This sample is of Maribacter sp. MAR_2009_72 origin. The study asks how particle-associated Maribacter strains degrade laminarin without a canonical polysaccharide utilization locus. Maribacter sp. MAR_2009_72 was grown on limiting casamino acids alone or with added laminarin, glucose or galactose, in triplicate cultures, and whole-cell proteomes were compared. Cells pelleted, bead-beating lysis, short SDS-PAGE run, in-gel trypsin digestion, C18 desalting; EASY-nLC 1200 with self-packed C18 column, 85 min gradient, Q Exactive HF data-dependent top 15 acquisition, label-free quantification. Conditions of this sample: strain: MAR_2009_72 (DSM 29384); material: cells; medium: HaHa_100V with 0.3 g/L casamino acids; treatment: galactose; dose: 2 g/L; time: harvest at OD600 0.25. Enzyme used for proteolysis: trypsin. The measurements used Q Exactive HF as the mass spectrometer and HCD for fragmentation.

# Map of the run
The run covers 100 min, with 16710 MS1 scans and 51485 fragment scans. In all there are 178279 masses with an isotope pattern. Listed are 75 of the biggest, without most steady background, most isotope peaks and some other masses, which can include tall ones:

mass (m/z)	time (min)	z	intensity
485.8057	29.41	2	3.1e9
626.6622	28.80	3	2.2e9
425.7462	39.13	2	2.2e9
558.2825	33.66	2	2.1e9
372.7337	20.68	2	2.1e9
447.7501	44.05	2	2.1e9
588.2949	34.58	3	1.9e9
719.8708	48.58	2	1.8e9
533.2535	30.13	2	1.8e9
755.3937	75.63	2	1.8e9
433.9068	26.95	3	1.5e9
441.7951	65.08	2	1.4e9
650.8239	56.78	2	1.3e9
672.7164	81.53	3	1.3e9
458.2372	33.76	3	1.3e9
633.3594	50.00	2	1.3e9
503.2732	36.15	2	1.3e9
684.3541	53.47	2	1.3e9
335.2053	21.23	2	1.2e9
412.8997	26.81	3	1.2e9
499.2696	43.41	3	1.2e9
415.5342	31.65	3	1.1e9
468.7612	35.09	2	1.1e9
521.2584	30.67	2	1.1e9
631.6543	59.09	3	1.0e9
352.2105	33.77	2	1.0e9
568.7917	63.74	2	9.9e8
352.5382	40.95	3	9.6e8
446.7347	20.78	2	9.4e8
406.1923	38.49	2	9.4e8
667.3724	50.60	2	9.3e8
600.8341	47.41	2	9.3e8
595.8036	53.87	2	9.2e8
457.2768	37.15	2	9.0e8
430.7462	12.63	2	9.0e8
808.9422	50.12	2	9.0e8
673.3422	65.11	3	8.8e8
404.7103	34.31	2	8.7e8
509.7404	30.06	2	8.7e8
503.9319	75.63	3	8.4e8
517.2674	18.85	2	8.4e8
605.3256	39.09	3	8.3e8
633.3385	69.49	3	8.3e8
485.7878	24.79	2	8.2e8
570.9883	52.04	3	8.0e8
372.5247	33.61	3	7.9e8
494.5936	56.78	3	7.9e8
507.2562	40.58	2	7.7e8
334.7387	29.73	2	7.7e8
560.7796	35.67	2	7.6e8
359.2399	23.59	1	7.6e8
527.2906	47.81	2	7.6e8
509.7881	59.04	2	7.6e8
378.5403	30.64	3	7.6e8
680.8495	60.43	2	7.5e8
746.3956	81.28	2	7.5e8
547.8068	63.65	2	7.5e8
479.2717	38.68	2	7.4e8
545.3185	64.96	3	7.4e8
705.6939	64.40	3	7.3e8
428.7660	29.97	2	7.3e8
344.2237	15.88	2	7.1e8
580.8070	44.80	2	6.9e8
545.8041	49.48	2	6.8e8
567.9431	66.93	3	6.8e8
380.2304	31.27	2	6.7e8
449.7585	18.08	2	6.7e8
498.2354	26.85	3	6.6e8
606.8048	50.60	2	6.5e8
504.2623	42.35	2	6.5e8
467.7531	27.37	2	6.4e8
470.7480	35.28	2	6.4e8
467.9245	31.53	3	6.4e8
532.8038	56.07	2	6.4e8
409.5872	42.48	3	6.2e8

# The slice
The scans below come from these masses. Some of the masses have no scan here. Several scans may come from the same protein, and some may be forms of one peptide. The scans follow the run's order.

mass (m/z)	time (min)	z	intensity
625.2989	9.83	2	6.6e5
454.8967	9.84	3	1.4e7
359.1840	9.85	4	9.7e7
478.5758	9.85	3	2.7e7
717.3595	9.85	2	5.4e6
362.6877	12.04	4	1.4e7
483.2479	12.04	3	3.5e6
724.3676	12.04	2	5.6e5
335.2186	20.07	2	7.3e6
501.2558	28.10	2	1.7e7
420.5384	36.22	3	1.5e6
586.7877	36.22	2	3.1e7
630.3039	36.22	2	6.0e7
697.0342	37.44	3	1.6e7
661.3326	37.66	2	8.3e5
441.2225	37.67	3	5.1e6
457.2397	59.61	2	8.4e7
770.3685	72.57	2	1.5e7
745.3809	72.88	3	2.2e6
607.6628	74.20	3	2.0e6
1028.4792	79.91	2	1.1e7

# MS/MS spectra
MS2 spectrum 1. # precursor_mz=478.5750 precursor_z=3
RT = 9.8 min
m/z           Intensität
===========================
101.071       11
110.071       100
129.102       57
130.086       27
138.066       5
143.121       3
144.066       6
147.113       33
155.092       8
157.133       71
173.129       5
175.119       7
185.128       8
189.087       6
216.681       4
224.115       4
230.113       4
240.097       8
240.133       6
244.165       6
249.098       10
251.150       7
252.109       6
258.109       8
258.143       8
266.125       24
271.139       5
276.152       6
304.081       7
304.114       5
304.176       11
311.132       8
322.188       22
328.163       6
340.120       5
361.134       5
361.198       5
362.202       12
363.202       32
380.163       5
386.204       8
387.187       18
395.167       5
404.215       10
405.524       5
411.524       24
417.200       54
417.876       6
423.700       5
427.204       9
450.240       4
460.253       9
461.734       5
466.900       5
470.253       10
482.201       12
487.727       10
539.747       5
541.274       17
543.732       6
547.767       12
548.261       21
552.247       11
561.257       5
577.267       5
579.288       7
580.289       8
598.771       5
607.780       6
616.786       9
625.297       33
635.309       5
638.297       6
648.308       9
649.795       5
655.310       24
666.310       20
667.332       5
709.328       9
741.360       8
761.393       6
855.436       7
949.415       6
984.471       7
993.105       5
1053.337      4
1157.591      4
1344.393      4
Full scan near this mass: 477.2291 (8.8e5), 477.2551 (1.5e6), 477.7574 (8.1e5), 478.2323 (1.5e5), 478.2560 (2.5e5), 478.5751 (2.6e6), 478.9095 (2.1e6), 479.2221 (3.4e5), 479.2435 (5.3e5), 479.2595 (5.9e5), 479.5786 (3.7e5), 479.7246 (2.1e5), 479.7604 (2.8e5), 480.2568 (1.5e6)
Marked peaks: 147.113 y(1) +K, 276.152 y(2) +E, 404.215 y(3) +Q, 541.274 y(4) +H, 271.139 y(4)²⁺, 655.310 y(5) +N, 328.163 y(5)²⁺, 855.436 y(7) +SI, 984.471 y(8) +E, 625.297 y(10)²⁺ +HQ, 417.200 y(10)³⁺, 185.128 b(2) +AI, 322.188 b(3) +H, 450.240 b(4) +Q, 579.288 b(5) +E, 666.310 b(6) +S, 129.102 y(1)-H2O, 130.086 y(1)-NH3, 258.143 y(2)-H2O, 386.204 y(3)-H2O, 387.187 y(3)-NH3, 638.297 y(5)-NH3, 547.767 y(9)-H2O²⁺, 548.261 y(9)-NH3²⁺, 616.786 y(10)-NH3²⁺, 304.176 b(3)-H2O, 648.308 b(6)-H2O, 761.393 b(7)-H2O, 635.309 b(11)-H2O²⁺, 157.133 a(2), 224.115 int. NH-CO, 230.113 int. QE-CO, 240.097 int. QE-H2O, 251.150 int. IH, 252.109 int. NH, 258.109 int. QE, 266.125 int. HQ, 395.167 int. HQE, 482.201 int. HQES, 101.071 imm(Q), 110.071 imm(H)
Putative peptide: AIHQESINHQEK
Posterior probability: 99%
Other contenders: -
From: chorismate mutase (SAMN05192540_0382, A0A1H4JHV5, Maribacter dokdonensis)

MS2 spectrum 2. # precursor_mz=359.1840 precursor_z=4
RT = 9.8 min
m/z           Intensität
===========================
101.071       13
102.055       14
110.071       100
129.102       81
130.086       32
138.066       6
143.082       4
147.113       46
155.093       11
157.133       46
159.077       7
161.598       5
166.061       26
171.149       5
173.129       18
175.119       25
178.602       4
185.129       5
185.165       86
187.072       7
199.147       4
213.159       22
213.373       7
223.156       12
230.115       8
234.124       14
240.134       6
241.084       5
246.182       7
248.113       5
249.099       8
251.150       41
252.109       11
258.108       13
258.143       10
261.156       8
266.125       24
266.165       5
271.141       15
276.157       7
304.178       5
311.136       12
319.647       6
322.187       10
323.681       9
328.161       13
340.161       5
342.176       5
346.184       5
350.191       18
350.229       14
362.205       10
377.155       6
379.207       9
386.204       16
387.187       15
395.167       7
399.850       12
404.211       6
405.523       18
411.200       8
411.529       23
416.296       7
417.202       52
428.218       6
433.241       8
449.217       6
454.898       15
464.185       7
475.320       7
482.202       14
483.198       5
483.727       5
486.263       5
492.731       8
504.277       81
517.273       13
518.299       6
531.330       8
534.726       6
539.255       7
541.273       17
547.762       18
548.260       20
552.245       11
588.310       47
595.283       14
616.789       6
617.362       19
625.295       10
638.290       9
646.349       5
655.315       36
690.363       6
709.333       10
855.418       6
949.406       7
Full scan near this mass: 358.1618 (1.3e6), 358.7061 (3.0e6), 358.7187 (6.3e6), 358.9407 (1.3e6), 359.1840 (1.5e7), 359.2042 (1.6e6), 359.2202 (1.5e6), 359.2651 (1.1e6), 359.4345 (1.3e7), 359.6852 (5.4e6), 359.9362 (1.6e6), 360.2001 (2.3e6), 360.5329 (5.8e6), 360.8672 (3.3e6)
Same neutral mass as scan 1, in a different charge state and at about the same time. The peaks in common include scan 1's y(3), y(4), y(4)²⁺, y(5), y(5)²⁺, y(7), y(10)²⁺ and y(10)³⁺.
Marked peaks: 147.113 y(1) +K, 276.157 y(2) +E, 404.211 y(3) +Q, 541.273 y(4) +H, 271.141 y(4)²⁺, 655.315 y(5) +N, 328.161 y(5)²⁺, 855.418 y(7) +SI, 428.218 y(7)²⁺, 625.295 y(10)²⁺ +HQE, 417.202 y(10)³⁺, 454.898 y(11)³⁺ +I, 185.129 b(2) +AI, 322.187 b(3) +H, 161.598 b(3)²⁺, 129.102 y(1)-H2O, 130.086 y(1)-NH3, 258.143 y(2)-H2O, 386.204 y(3)-H2O, 387.187 y(3)-NH3, 638.290 y(5)-NH3, 319.647 y(5)-NH3²⁺, 483.727 y(8)-H2O²⁺, 547.762 y(9)-H2O²⁺, 548.260 y(9)-NH3²⁺, 616.789 y(10)-NH3²⁺, 304.178 b(3)-H2O, 157.133 a(2), 377.155 int. HQE-H2O, 379.207 int. IHQ, 395.167 int. HQE, 482.202 int. HQES, 101.071 imm(Q), 102.055 imm(E), 110.071 imm(H)
Putative peptide: AIHQESINHQEK
Posterior probability: 99%
Other contenders: -
From: chorismate mutase (SAMN05192540_0382, A0A1H4JHV5, Maribacter dokdonensis)
Further peaks fit a co-eluting peptide: VLAATNK (2+, m/z 358.72): 213.159 b(2), 261.156 y(2), 362.205 y(3), 433.241 y(4), 504.277 y(5), 617.362 y(6)

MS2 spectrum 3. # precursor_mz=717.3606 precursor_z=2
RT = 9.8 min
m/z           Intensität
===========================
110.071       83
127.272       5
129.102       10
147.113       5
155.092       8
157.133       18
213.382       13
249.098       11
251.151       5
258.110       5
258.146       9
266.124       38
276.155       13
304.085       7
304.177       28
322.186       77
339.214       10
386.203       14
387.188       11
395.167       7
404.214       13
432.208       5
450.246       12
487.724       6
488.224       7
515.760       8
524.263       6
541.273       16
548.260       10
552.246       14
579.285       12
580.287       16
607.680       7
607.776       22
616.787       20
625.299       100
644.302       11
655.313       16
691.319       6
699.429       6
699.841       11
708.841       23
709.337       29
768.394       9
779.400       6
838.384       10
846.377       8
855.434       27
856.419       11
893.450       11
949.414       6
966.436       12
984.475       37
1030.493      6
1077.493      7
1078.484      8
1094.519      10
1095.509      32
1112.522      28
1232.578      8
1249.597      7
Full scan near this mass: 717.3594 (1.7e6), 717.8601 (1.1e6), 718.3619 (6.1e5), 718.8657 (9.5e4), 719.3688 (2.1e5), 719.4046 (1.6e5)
The same neutral mass as scan 2, at another charge and at about the same time. Recurring here: scan 2's b(3), y(1), y(2), y(3), y(4), y(5), y(7) and y(10)²⁺.
Marked peaks: 147.113 y(1) +K, 276.155 y(2) +E, 404.214 y(3) +Q, 541.273 y(4) +H, 655.313 y(5) +N, 768.394 y(6) +I, 855.434 y(7) +S, 984.475 y(8) +E, 1112.522 y(9) +Q, 1249.597 y(10) +H, 625.299 y(10)²⁺, 322.186 b(3) +AIH, 450.246 b(4) +Q, 579.285 b(5) +E, 779.400 b(7) +SI, 893.450 b(8) +N, 1030.493 b(9) +H, 515.760 b(9)²⁺, 644.302 b(11)²⁺ +QE, 129.102 y(1)-H2O, 258.146 y(2)-H2O, 386.203 y(3)-H2O, 387.188 y(3)-NH3, 1094.519 y(9)-H2O, 1095.509 y(9)-NH3, 548.260 y(9)-NH3²⁺, 1232.578 y(10)-NH3, 616.787 y(10)-NH3²⁺, 304.177 b(3)-H2O, 157.133 a(2), 708.841 p-NH3²⁺, 251.151 int. IH, 258.110 int. QE, 266.124 int. HQ, 395.167 int. HQE, 110.071 imm(H), 709.337 p-NH3²⁺ iso1
Putative peptide: AIHQESINHQEK
Posterior probability: 99%
Other contenders: -
From: chorismate mutase (SAMN05192540_0382, A0A1H4JHV5, Maribacter dokdonensis)

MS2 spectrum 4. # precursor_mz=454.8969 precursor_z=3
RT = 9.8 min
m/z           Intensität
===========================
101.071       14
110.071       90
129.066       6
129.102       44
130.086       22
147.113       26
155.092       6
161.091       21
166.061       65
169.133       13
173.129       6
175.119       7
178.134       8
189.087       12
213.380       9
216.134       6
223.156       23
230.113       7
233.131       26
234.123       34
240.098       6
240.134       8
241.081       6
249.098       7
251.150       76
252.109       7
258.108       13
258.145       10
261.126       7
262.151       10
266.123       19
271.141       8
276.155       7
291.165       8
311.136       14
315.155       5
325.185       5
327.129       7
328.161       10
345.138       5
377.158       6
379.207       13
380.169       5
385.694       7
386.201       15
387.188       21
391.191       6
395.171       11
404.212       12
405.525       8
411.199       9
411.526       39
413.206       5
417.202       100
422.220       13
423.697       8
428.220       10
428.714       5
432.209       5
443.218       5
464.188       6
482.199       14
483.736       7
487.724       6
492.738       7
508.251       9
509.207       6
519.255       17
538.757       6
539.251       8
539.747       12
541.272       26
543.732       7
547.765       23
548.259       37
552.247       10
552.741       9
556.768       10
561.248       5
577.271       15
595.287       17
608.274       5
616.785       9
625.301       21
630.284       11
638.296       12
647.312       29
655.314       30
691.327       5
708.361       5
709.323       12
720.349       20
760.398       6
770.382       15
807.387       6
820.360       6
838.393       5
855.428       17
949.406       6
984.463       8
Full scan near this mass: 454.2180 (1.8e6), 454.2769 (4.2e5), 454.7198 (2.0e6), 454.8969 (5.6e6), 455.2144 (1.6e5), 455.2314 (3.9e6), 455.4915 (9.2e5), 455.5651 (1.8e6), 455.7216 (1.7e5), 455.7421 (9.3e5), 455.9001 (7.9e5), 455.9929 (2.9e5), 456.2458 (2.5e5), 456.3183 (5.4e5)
Against scan 1, this peptide measures about 71.03 Da lighter. The two peak together, so the shorter may have broken off the longer in the ion source. Shared peaks include that scan's y(4), y(4)²⁺, y(5), y(5)²⁺, y(7), y(8), y(10)²⁺ and y(10)³⁺. Shifted by that mass: that scan's b(3) to 251.150 (b(2) here), b(4) to 379.207 (b(3) here), b(5) to 508.251 (b(4) here), b(6) to 595.287 (b(5) here).
Marked peaks: 147.113 y(1) +K, 276.155 y(2) +E, 404.212 y(3) +Q, 541.272 y(4) +H, 271.141 y(4)²⁺, 655.314 y(5) +N, 328.161 y(5)²⁺, 855.428 y(7) +SI, 428.220 y(7)²⁺, 984.463 y(8) +E, 492.738 y(8)²⁺, 556.768 y(9)²⁺ +Q, 625.301 y(10)²⁺ +H, 417.202 y(10)³⁺, 251.150 b(2) +IH, 379.207 b(3) +Q, 508.251 b(4) +E, 595.287 b(5) +S, 708.361 b(6) +I, 129.102 y(1)-H2O, 130.086 y(1)-NH3, 258.145 y(2)-H2O, 386.201 y(3)-H2O, 387.188 y(3)-NH3, 638.296 y(5)-NH3, 838.393 y(7)-NH3, 483.736 y(8)-H2O²⁺, 547.765 y(9)-H2O²⁺, 548.259 y(9)-NH3²⁺, 616.785 y(10)-NH3²⁺, 577.271 b(5)-H2O, 223.156 a(2), 230.113 int. QE-CO, 240.098 int. QE-H2O, 252.109 int. NH, 258.108 int. QE, 266.123 int. HQ, 327.129 int. QES-H2O, 345.138 int. QES, 380.169 int. NHQ, 482.199 int. HQES, 509.207 int. NHQE, 101.071 imm(Q), 110.071 imm(H)
Putative peptide: IHQESINHQEK
Posterior probability: 99%
Other contenders: -
From: chorismate mutase (SAMN05192540_0382, A0A1H4JHV5, Maribacter dokdonensis)

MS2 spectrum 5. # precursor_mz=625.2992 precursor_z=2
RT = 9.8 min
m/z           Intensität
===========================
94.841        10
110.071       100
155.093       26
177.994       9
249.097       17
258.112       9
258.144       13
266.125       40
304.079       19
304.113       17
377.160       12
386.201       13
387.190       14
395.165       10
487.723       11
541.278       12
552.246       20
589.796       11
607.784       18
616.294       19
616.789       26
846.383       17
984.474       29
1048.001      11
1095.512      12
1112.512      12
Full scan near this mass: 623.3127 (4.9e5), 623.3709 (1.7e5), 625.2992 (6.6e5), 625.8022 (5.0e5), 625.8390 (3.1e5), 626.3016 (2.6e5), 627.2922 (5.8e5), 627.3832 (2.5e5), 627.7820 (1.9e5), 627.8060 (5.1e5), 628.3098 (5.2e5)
Against scan 4, this peptide measures about 113.09 Da lighter. The two peak together, so the shorter may have broken off the longer in the ion source. Recurring here: scan 4's y(4) and y(8). Moved by the same mass: scan 4's b(3) to 266.125 (b(2) here), b(4) to 395.165 (b(3) here).
Marked peaks: 541.278 y(4), 984.474 y(8), 1112.512 y(9) +Q, 266.125 b(2) +HQ, 395.165 b(3) +E, 846.383 b(7), 487.723 b(8)²⁺ +Q, 552.246 b(9)²⁺ +E, 258.144 y(2)-H2O, 386.201 y(3)-H2O, 387.190 y(3)-NH3, 1095.512 y(9)-NH3, 249.097 b(2)-NH3, 377.160 b(3)-H2O, 616.294 p-H2O²⁺, 616.789 p-NH3²⁺, 110.071 imm(H)
Putative peptide: HQESINHQEK
Posterior probability: 99%
Other contenders: -
From: chorismate mutase (SAMN05192540_0382, A0A1H4JHV5, Maribacter dokdonensis)

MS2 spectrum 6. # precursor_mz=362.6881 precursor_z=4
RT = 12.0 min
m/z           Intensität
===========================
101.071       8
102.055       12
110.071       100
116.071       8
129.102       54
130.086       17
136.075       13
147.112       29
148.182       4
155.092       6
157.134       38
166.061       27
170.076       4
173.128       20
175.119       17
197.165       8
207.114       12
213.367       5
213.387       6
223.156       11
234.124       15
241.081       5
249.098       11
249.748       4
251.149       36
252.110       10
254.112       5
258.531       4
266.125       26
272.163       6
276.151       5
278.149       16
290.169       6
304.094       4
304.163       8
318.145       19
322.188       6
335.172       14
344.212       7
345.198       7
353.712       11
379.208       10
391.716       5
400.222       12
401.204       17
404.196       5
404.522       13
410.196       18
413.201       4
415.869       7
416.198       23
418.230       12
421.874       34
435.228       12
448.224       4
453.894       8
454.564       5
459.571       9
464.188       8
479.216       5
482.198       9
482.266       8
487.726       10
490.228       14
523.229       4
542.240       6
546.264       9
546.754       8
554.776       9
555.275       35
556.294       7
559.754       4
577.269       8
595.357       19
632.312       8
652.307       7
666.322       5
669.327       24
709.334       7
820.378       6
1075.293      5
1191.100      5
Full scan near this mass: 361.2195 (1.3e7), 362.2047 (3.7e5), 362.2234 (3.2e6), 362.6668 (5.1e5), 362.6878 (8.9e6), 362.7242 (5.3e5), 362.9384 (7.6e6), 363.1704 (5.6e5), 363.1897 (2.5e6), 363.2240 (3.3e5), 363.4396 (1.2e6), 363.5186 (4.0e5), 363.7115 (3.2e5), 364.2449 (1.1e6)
Against scan 2, the neutral mass is about 14.02 Da heavier. The peaks in common include scan 2's b(3) and y(1). Shifted by that mass, divided by the ion's charge: scan 2's y(2) to 290.169, y(3) to 418.230, y(4)²⁺ to 278.149, y(5) to 669.327, y(5)²⁺ to 335.172.
Marked peaks: 147.112 y(1) +K, 290.169 y(2) +E[+14.0157], 418.230 y(3) +Q, 278.149 y(4)²⁺ +H, 669.327 y(5) +N, 335.172 y(5)²⁺, 391.716 y(6)²⁺ +I, 435.228 y(7)²⁺ +S, 632.312 y(10)²⁺ +HQE, 421.874 y(10)³⁺, 459.571 y(11)³⁺ +I, 322.188 b(3) +AIH, 666.322 b(6) +QES, 129.102 y(1)-H2O, 130.086 y(1)-NH3, 272.163 y(2)-H2O, 400.222 y(3)-H2O, 401.204 y(3)-NH3, 652.307 y(5)-NH3, 554.776 y(9)-H2O²⁺, 555.275 y(9)-NH3²⁺, 157.134 a(2), 223.156 int. IH-CO, 251.149 int. IH, 252.110 int. NH, 266.125 int. HQ, 379.208 int. IHQ, 482.198 int. HQES, 523.229 int. NHQE[+14.0157], 101.071 imm(Q), 102.055 imm(E), 110.071 imm(H)
Putative peptide: AIHQESINHQE[+14.0157]K
Posterior probability: 90%
Other contenders: -
From: chorismate mutase (SAMN05192540_0382, A0A1H4JHV5, Maribacter dokdonensis)

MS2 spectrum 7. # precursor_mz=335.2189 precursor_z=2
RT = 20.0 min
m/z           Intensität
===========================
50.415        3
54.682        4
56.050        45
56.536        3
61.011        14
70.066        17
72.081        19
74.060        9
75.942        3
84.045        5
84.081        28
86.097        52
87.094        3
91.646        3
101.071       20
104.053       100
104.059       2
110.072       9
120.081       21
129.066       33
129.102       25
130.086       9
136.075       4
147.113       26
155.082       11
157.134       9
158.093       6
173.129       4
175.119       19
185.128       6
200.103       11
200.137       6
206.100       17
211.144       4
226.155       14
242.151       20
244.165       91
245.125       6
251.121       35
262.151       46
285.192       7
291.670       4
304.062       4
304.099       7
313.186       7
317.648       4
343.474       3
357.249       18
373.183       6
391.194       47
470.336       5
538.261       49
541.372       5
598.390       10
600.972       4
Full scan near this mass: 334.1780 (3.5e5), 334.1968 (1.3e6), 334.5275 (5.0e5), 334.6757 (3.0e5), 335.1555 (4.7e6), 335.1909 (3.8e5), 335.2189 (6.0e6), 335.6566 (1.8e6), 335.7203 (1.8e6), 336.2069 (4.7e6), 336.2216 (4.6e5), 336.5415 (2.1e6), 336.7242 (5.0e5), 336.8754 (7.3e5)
Marked peaks: 147.113 y(1) +K, 244.165 y(2) +P, 357.249 y(3) +I, 470.336 y(4) +I, 541.372 y(5) +A, 598.390 y(6) +G, 129.066 b(2) +AG, 200.103 b(3) +A, 313.186 b(4) +I, 129.102 y(1)-H2O, 130.086 y(1)-NH3, 226.155 y(2)-H2O, 101.071 a(2), 285.192 a(4), 242.151 int. GAI, 70.066 imm(P), 84.081 imm(K-NH3), 86.097 imm(L/I)
Putative peptide: AGAIIPK
Posterior probability: 98%
Other contenders: -

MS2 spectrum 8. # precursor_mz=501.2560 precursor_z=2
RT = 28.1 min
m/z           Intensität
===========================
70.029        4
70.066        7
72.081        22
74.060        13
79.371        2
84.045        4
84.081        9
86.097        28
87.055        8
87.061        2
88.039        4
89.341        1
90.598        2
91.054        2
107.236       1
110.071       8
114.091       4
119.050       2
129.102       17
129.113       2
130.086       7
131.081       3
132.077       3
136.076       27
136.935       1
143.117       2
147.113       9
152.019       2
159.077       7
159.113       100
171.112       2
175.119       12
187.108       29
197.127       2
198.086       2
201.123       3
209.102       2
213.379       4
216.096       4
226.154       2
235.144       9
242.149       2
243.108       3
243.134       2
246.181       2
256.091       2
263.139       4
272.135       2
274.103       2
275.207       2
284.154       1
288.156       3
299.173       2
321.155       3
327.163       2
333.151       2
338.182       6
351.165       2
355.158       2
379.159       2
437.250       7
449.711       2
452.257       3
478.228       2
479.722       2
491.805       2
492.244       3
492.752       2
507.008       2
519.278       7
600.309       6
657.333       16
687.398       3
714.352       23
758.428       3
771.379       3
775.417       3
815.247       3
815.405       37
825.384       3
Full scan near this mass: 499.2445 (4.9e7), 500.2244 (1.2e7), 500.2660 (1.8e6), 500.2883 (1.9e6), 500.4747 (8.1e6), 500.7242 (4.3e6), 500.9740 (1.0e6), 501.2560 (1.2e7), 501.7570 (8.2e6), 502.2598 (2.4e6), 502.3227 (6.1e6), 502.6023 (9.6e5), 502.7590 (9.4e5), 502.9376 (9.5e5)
Marked peaks: 175.119 y(1) +R, 338.182 y(2) +Y, 437.250 y(3) +V, 600.309 y(4) +Y, 657.333 y(5) +G, 714.352 y(6) +G, 815.405 y(7) +T, 187.108 b(2) +SV, 288.156 b(3) +T, 321.155 y(2)-NH3, 327.163 b(4)-H2O, 159.113 a(2), 492.244 p-H2O²⁺, 131.081 int. TG-CO, 159.077 int. TG, 198.086 int. TGG-H2O, 201.123 int. VT, 216.096 int. TGG, 235.144 int. YV-CO, 263.139 int. YV, 379.159 int. TGGY, 72.081 imm(V), 74.060 imm(T), 129.113 imm(R), 136.076 imm(Y)
Putative peptide: SVTGGYVYR
Posterior probability: 99%
Other contenders: -
From: Glucose/arabinose dehydrogenase, beta-propeller fold (SAMN05192545_0616, A0ABY0U3Q0, Maribacter dokdonensis)

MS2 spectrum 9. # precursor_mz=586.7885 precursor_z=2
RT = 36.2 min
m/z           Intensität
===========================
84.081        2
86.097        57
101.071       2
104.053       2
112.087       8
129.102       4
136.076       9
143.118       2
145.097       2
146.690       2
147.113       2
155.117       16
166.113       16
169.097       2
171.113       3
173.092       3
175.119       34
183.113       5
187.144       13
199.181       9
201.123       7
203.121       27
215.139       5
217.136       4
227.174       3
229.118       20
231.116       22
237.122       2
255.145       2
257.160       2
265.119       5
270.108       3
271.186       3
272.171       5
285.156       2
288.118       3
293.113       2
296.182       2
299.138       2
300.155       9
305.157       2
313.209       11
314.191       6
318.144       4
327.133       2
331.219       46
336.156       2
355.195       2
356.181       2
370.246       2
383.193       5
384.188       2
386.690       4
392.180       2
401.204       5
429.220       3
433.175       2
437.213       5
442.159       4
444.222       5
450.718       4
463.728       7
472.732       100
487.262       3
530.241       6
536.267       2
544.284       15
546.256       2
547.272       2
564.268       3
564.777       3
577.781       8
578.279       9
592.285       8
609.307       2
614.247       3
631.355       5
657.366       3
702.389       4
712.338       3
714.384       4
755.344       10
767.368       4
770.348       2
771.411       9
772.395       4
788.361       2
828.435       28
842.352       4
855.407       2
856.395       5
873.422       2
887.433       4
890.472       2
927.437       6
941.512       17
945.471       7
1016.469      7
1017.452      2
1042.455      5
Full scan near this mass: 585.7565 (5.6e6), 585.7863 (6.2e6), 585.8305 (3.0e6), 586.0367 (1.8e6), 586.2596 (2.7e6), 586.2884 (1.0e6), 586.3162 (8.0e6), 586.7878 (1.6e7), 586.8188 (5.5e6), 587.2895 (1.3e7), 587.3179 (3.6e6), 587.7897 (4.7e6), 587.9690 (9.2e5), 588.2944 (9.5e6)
Marked peaks: 175.119 y(1) +R, 331.219 y(2) +R, 609.307 y(4) +YD, 305.157 y(4)²⁺, 386.690 y(5)²⁺ +Y, 873.422 y(6) +T, 437.213 y(6)²⁺, 472.732 y(7)²⁺ +A, 530.241 y(8)²⁺ +D, 229.118 b(2) +LD, 300.155 b(3) +A, 401.204 b(4) +T, 564.268 b(5) +Y, 842.352 b(7) +YD, 313.209 y(2)-H2O, 314.191 y(2)-NH3, 429.220 y(3)-NH3, 592.285 y(4)-NH3, 755.344 y(5)-NH3, 855.407 y(6)-H2O, 856.395 y(6)-NH3, 927.437 y(7)-NH3, 463.728 y(7)-H2O²⁺, 1042.455 y(8)-NH3, 383.193 b(4)-H2O, 546.256 b(5)-H2O, 201.123 a(2), 536.267 a(5), 577.781 p-H2O²⁺, 578.279 p-NH3²⁺, 145.097 int. AT-CO, 173.092 int. AT, 237.122 int. TY-CO, 265.119 int. TY, 270.108 int. DAT-H2O, 288.118 int. DAT, 299.138 int. YY-CO, 318.144 int. ATY-H2O, 327.133 int. YY, 336.156 int. ATY, 442.159 int. YYD, 86.097 imm(L/I), 112.087 imm(R-NH3), 136.076 imm(Y)
Putative peptide: LDATYYDRR
Posterior probability: 99%
Other contenders: -

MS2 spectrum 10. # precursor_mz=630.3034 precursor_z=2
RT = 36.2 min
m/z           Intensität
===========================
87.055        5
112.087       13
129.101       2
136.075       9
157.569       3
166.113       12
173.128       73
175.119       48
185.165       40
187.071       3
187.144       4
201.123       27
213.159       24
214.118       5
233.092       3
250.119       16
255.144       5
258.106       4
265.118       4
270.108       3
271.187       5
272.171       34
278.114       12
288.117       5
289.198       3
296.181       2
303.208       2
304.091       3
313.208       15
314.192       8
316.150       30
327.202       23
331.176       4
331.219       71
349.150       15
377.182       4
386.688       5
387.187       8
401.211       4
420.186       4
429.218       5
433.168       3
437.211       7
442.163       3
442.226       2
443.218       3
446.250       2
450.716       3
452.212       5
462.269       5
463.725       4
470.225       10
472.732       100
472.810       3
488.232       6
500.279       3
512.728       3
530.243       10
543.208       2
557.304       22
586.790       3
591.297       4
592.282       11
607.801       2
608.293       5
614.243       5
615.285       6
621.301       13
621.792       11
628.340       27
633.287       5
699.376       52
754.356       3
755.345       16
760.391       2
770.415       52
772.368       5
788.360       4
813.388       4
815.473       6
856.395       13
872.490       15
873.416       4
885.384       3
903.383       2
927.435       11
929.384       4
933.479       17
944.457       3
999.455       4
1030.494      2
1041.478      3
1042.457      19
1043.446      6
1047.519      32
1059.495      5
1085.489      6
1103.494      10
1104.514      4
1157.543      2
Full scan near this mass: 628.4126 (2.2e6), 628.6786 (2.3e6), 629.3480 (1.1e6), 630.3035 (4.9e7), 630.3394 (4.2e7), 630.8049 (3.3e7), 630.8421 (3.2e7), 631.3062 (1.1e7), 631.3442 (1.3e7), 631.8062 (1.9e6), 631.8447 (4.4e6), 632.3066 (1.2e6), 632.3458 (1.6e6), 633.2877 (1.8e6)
Against scan 9, the neutral mass is about 87.03 Da heavier. The two peak together, so the shorter may have broken off the longer in the ion source. Recurring here: scan 9's y(1), y(2), y(5)²⁺, y(6), y(6)²⁺, y(7)²⁺ and y(8)²⁺. Shifted by that mass: that scan's b(2) to 316.150 (b(3) here), b(3) to 387.187 (b(4) here), b(4) to 488.232 (b(5) here), b(7) to 929.384 (b(8) here).
Marked peaks: 175.119 y(1) +R, 331.219 y(2) +R, 446.250 y(3) +D, 772.368 y(5) +YY, 386.688 y(5)²⁺, 873.416 y(6) +T, 437.211 y(6)²⁺, 944.457 y(7) +A, 472.732 y(7)²⁺, 1059.495 y(8) +D, 530.243 y(8)²⁺, 586.790 y(9)²⁺ +L, 201.123 b(2) +SL, 316.150 b(3) +D, 387.187 b(4) +A, 488.232 b(5) +T, 929.384 b(8) +YYD, 1085.489 b(9) +R, 313.208 y(2)-H2O, 314.192 y(2)-NH3, 429.218 y(3)-NH3, 591.297 y(4)-H2O, 592.282 y(4)-NH3, 754.356 y(5)-H2O, 755.345 y(5)-NH3, 856.395 y(6)-NH3, 927.435 y(7)-NH3, 463.725 y(7)-H2O²⁺, 1041.478 y(8)-H2O, 1042.457 y(8)-NH3, 470.225 b(5)-H2O, 633.287 b(6)-H2O, 173.128 a(2), 621.301 p-H2O²⁺, 621.792 p-NH3²⁺, 187.071 int. DA, 265.118 int. TY, 270.108 int. DAT-H2O, 288.117 int. DAT, 442.163 int. YYD, 543.208 int. TYYD, 112.087 imm(R-NH3), 136.075 imm(Y)
Putative peptide: SLDATYYDRR
Posterior probability: 99%
Other contenders: -

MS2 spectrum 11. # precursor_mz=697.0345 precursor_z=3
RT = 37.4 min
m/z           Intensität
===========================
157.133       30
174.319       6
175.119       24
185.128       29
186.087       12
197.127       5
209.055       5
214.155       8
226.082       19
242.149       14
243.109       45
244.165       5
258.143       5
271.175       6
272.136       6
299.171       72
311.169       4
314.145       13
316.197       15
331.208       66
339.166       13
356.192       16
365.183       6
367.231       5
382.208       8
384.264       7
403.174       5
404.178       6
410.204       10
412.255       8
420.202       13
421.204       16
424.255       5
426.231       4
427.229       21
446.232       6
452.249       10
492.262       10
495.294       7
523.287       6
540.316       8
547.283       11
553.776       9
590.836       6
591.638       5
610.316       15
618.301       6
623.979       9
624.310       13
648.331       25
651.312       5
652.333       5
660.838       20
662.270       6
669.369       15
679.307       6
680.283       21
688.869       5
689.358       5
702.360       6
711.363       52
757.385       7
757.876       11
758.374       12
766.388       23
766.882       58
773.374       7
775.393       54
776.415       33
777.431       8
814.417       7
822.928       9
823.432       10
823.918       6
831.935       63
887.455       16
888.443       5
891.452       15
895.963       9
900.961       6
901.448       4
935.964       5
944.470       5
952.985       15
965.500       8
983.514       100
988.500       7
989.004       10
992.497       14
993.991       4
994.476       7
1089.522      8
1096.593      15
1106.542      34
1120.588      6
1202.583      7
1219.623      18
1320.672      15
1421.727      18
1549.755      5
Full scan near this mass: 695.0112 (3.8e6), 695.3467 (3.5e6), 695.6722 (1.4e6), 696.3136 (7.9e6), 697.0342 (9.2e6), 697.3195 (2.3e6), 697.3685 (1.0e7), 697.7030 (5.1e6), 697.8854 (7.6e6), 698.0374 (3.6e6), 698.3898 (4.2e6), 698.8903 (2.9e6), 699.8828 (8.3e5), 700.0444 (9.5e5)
Marked peaks: 175.119 y(1) +R, 331.208 y(3) +GV, 446.232 y(4) +D, 547.283 y(5) +T, 648.331 y(6) +T, 891.452 y(8) +DK, 992.497 y(9) +T, 1106.542 y(10) +N, 553.776 y(10)²⁺, 1219.623 y(11) +L, 610.316 y(11)²⁺, 1320.672 y(12) +T, 660.838 y(12)²⁺, 1421.727 y(13) +T, 711.363 y(13)²⁺, 775.393 y(14)²⁺ +Q, 831.935 y(15)²⁺ +L, 895.963 y(16)²⁺ +Q, 952.985 y(17)²⁺ +N, 988.500 y(18)²⁺ +A, 185.128 b(2) +LA, 299.171 b(3) +N, 427.229 b(4) +Q, 540.316 b(5) +L, 1089.522 y(10)-NH3, 652.333 y(12)-NH3²⁺, 702.360 y(13)-H2O²⁺, 766.388 y(14)-H2O²⁺, 766.882 y(14)-NH3²⁺, 822.928 y(15)-H2O²⁺, 887.455 y(16)-NH3²⁺, 944.470 y(17)-NH3²⁺, 410.204 b(4)-NH3, 523.287 b(5)-NH3, 157.133 a(2), 271.175 a(3), 186.087 int. AN, 214.155 int. QL-CO, 242.149 int. QL, 243.109 int. NQ, 314.145 int. ANQ, 356.192 int. NQL, 823.432 y(15)-H2O²⁺ iso1, 989.004 y(18)²⁺ iso1
Putative peptide: LANQLQTTLNTDKTTDGVR
Posterior probability: 99%
Other contenders: -

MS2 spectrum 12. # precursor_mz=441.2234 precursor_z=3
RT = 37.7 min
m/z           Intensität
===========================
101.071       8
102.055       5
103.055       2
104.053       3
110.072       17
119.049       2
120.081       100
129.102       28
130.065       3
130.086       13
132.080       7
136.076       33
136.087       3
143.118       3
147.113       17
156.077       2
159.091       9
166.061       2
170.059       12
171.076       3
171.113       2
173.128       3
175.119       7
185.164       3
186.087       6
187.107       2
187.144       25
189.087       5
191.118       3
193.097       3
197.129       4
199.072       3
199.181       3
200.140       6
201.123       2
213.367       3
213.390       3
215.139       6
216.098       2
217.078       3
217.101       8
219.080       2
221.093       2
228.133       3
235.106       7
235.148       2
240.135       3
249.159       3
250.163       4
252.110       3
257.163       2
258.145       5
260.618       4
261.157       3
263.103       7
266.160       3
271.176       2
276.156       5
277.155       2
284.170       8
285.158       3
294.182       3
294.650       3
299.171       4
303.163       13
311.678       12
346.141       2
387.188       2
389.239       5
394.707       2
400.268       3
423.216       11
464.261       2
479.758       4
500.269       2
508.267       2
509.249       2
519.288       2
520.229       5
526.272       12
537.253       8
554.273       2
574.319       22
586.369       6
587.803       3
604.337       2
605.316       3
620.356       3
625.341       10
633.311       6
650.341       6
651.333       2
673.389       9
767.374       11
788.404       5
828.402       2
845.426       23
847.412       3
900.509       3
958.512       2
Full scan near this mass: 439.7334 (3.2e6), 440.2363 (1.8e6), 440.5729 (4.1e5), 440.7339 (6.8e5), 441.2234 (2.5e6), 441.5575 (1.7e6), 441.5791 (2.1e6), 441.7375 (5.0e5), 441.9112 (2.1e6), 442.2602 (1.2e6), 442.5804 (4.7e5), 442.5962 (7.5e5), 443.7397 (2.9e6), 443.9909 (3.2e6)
Marked peaks: 147.113 y(1) +K, 284.170 y(2) +H, 526.272 y(4) +NQ, 625.341 y(5) +V, 788.404 y(6) +Y, 394.707 y(6)²⁺, 845.426 y(7) +G, 423.216 y(7)²⁺, 958.512 y(8) +L, 479.758 y(8)²⁺, 587.803 y(10)²⁺ +DT, 263.103 b(2) +FD, 129.102 y(1)-H2O, 130.086 y(1)-NH3, 266.160 y(2)-H2O, 509.249 y(4)-NH3, 828.402 y(7)-NH3, 346.141 b(3)-H2O, 235.106 a(2), 143.118 int. LG-CO, 171.113 int. LG, 187.144 int. TL-CO, 193.097 int. GY-CO, 197.129 int. TL-H2O, 215.139 int. TL, 221.093 int. GY, 387.188 int. DTLG, 101.071 imm(Q), 110.072 imm(H), 120.081 imm(F), 136.076 imm(Y)
Putative peptide: FDTLGYVNQHK
Posterior probability: 99%
Other contenders: -
From: tRNA(Ile)-lysidine synthase (tilS, A0ABY0UGL5, Maribacter dokdonensis)
Further peaks fit a co-eluting peptide: WVHNIVGQIEK (3+, m/z 441.58): 276.156 y(2), 389.239 y(3), 537.253 b(4), 574.319 y(5), 650.341 b(5), 673.389 y(6), 900.509 y(8)

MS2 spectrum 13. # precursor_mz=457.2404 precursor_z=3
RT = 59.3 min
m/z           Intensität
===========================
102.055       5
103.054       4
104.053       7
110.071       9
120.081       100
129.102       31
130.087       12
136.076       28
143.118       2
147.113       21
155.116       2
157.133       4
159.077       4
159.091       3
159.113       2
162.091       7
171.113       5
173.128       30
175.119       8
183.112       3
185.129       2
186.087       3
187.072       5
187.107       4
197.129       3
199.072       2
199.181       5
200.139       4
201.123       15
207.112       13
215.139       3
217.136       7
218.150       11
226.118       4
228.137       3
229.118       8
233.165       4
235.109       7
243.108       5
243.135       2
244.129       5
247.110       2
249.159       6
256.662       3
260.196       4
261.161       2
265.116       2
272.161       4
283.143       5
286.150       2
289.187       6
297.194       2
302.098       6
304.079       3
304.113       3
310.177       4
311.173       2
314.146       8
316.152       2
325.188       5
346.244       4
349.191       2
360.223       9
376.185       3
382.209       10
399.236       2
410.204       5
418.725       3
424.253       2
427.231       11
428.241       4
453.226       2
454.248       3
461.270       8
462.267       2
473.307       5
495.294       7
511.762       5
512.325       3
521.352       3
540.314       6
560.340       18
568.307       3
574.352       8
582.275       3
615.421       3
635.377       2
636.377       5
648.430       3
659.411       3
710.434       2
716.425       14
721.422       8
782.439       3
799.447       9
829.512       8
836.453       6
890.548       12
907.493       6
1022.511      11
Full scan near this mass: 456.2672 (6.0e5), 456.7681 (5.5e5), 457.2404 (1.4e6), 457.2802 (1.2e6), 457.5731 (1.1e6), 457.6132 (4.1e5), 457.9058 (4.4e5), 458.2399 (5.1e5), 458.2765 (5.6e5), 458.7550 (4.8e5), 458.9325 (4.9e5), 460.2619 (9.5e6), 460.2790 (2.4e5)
Marked peaks: 147.113 y(1) +K, 218.150 y(2) +A, 346.244 y(3) +K, 461.270 y(4) +D, 574.352 y(5) +L, 721.422 y(6) +F, 836.453 y(7) +D, 418.725 y(7)²⁺, 907.493 y(8) +A, 454.248 y(8)²⁺, 1022.511 y(9) +D, 511.762 y(9)²⁺, 568.307 y(10)²⁺ +I, 235.109 b(2) +FS, 129.102 y(1)-H2O, 130.087 y(1)-NH3, 200.139 y(2)-H2O, 201.123 y(2)-NH3, 207.112 a(2), 302.098 int. DAD, 316.152 int. SID, 376.185 int. DFL, 120.081 imm(F)
Putative peptide: FSIDADFLDKAK
Posterior probability: 99%
Other contenders: -

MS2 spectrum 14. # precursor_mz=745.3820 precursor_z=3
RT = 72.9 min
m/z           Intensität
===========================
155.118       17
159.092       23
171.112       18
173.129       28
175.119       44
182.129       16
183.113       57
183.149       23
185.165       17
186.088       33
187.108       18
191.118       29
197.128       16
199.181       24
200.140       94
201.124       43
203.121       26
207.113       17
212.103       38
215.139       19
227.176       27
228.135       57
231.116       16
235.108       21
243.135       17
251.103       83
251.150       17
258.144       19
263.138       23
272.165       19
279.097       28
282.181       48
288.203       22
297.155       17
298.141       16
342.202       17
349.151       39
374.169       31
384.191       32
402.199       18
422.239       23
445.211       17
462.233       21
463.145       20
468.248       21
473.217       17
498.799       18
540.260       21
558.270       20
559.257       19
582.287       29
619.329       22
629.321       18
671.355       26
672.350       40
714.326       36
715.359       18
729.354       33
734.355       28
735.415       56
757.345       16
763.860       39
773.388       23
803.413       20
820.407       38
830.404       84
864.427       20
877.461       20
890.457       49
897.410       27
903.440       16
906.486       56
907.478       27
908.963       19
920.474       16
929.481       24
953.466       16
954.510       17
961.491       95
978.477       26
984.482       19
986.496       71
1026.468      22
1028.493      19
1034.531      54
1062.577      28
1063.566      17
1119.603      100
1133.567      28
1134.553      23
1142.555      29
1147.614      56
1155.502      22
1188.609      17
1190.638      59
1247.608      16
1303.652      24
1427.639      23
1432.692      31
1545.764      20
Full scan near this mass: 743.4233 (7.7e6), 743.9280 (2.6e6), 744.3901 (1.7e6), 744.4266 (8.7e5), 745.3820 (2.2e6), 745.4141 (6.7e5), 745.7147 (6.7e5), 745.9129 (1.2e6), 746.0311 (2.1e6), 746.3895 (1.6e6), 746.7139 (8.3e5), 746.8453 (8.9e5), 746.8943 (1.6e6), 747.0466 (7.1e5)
Marked peaks: 422.239 y(3) +FQK, 803.413 y(6) +MHL, 890.457 y(7) +S, 961.491 y(8) +A, 1188.609 y(10) +NI, 1303.652 y(11) +D, 1432.692 y(12) +E, 1545.764 y(13) +L, 773.388 y(13)²⁺, 228.135 b(2) +QV, 462.233 b(4) +YA, 258.144 y(2)-NH3, 374.169 b(3)-NH3, 445.211 b(4)-NH3, 558.270 b(5)-H2O, 559.257 b(5)-NH3, 671.355 b(6)-H2O, 1028.493 b(9)-H2O, 1142.555 b(10)-H2O, 200.140 a(2), 349.151 int. YAN
Putative peptide: QVYANILEDNIASMHLFQK
Posterior probability: 99%
Other contenders: -

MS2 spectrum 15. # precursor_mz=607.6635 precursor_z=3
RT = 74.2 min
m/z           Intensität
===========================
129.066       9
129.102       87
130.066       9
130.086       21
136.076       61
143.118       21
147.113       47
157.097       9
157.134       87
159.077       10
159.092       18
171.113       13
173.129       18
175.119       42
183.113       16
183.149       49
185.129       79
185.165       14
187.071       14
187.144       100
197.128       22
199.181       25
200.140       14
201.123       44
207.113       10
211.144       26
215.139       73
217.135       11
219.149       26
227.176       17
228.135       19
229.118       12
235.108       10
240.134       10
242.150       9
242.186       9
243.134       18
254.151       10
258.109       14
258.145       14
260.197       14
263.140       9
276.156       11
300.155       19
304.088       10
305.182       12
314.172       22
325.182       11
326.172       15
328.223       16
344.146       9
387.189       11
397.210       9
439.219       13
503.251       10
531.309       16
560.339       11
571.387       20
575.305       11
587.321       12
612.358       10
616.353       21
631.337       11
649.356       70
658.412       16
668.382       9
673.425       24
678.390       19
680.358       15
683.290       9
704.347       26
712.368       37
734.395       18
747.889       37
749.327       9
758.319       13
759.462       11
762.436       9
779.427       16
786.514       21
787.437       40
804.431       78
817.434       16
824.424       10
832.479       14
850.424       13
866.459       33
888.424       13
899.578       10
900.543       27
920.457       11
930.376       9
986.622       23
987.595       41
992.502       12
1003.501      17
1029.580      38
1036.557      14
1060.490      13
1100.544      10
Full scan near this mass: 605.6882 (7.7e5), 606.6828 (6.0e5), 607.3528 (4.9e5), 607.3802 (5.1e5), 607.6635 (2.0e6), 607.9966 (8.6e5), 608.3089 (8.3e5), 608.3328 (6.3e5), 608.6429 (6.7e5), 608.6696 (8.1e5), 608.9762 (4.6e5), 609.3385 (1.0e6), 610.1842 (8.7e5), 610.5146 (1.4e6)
Marked peaks: nothing assigned
Putative peptide: no confident match

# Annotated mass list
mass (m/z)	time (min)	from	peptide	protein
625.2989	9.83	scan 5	HQESINHQEK	chorismate mutase (A0A1H4JHV5)
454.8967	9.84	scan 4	IHQESINHQEK	chorismate mutase (A0A1H4JHV5)
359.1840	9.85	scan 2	AIHQESINHQEK	chorismate mutase (A0A1H4JHV5)
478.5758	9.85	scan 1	AIHQESINHQEK	chorismate mutase (A0A1H4JHV5)
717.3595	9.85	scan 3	AIHQESINHQEK	chorismate mutase (A0A1H4JHV5)
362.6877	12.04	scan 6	AIHQESINHQE[+14.0157]K	chorismate mutase (A0A1H4JHV5)
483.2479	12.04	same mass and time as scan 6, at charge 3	AIHQESINHQE[+14.0157]K	chorismate mutase (A0A1H4JHV5)
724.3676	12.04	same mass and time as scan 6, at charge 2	AIHQESINHQE[+14.0157]K	chorismate mutase (A0A1H4JHV5)
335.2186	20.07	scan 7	AGAIIPK	-
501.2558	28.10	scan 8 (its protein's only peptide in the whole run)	SVTGGYVYR	Glucose/arabinose dehydrogenase, beta-propeller fold (A0ABY0U3Q0) (rests on one peptide)
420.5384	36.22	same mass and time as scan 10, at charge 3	SLDATYYDRR	-
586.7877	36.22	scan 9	LDATYYDRR	-
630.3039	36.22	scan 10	SLDATYYDRR	-
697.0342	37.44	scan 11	LANQLQTTLNTDKTTDGVR	-
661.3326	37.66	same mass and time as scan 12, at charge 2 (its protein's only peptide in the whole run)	FDTLGYVNQHK	tilS (rests on one peptide)
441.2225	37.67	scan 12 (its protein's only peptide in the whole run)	FDTLGYVNQHK	tilS (rests on one peptide)
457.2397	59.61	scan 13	FSIDADFLDKAK	-
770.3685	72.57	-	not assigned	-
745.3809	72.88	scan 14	QVYANILEDNIASMHLFQK	-
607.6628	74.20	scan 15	not assigned	-
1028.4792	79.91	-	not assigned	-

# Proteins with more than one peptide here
- Scans 1, 2, 3, 4, 5 and 6: 3 peptides of chorismate mutase (SAMN05192540_0382, A0A1H4JHV5, Maribacter dokdonensis). These scans cover residues 345-356 of its 360 residues.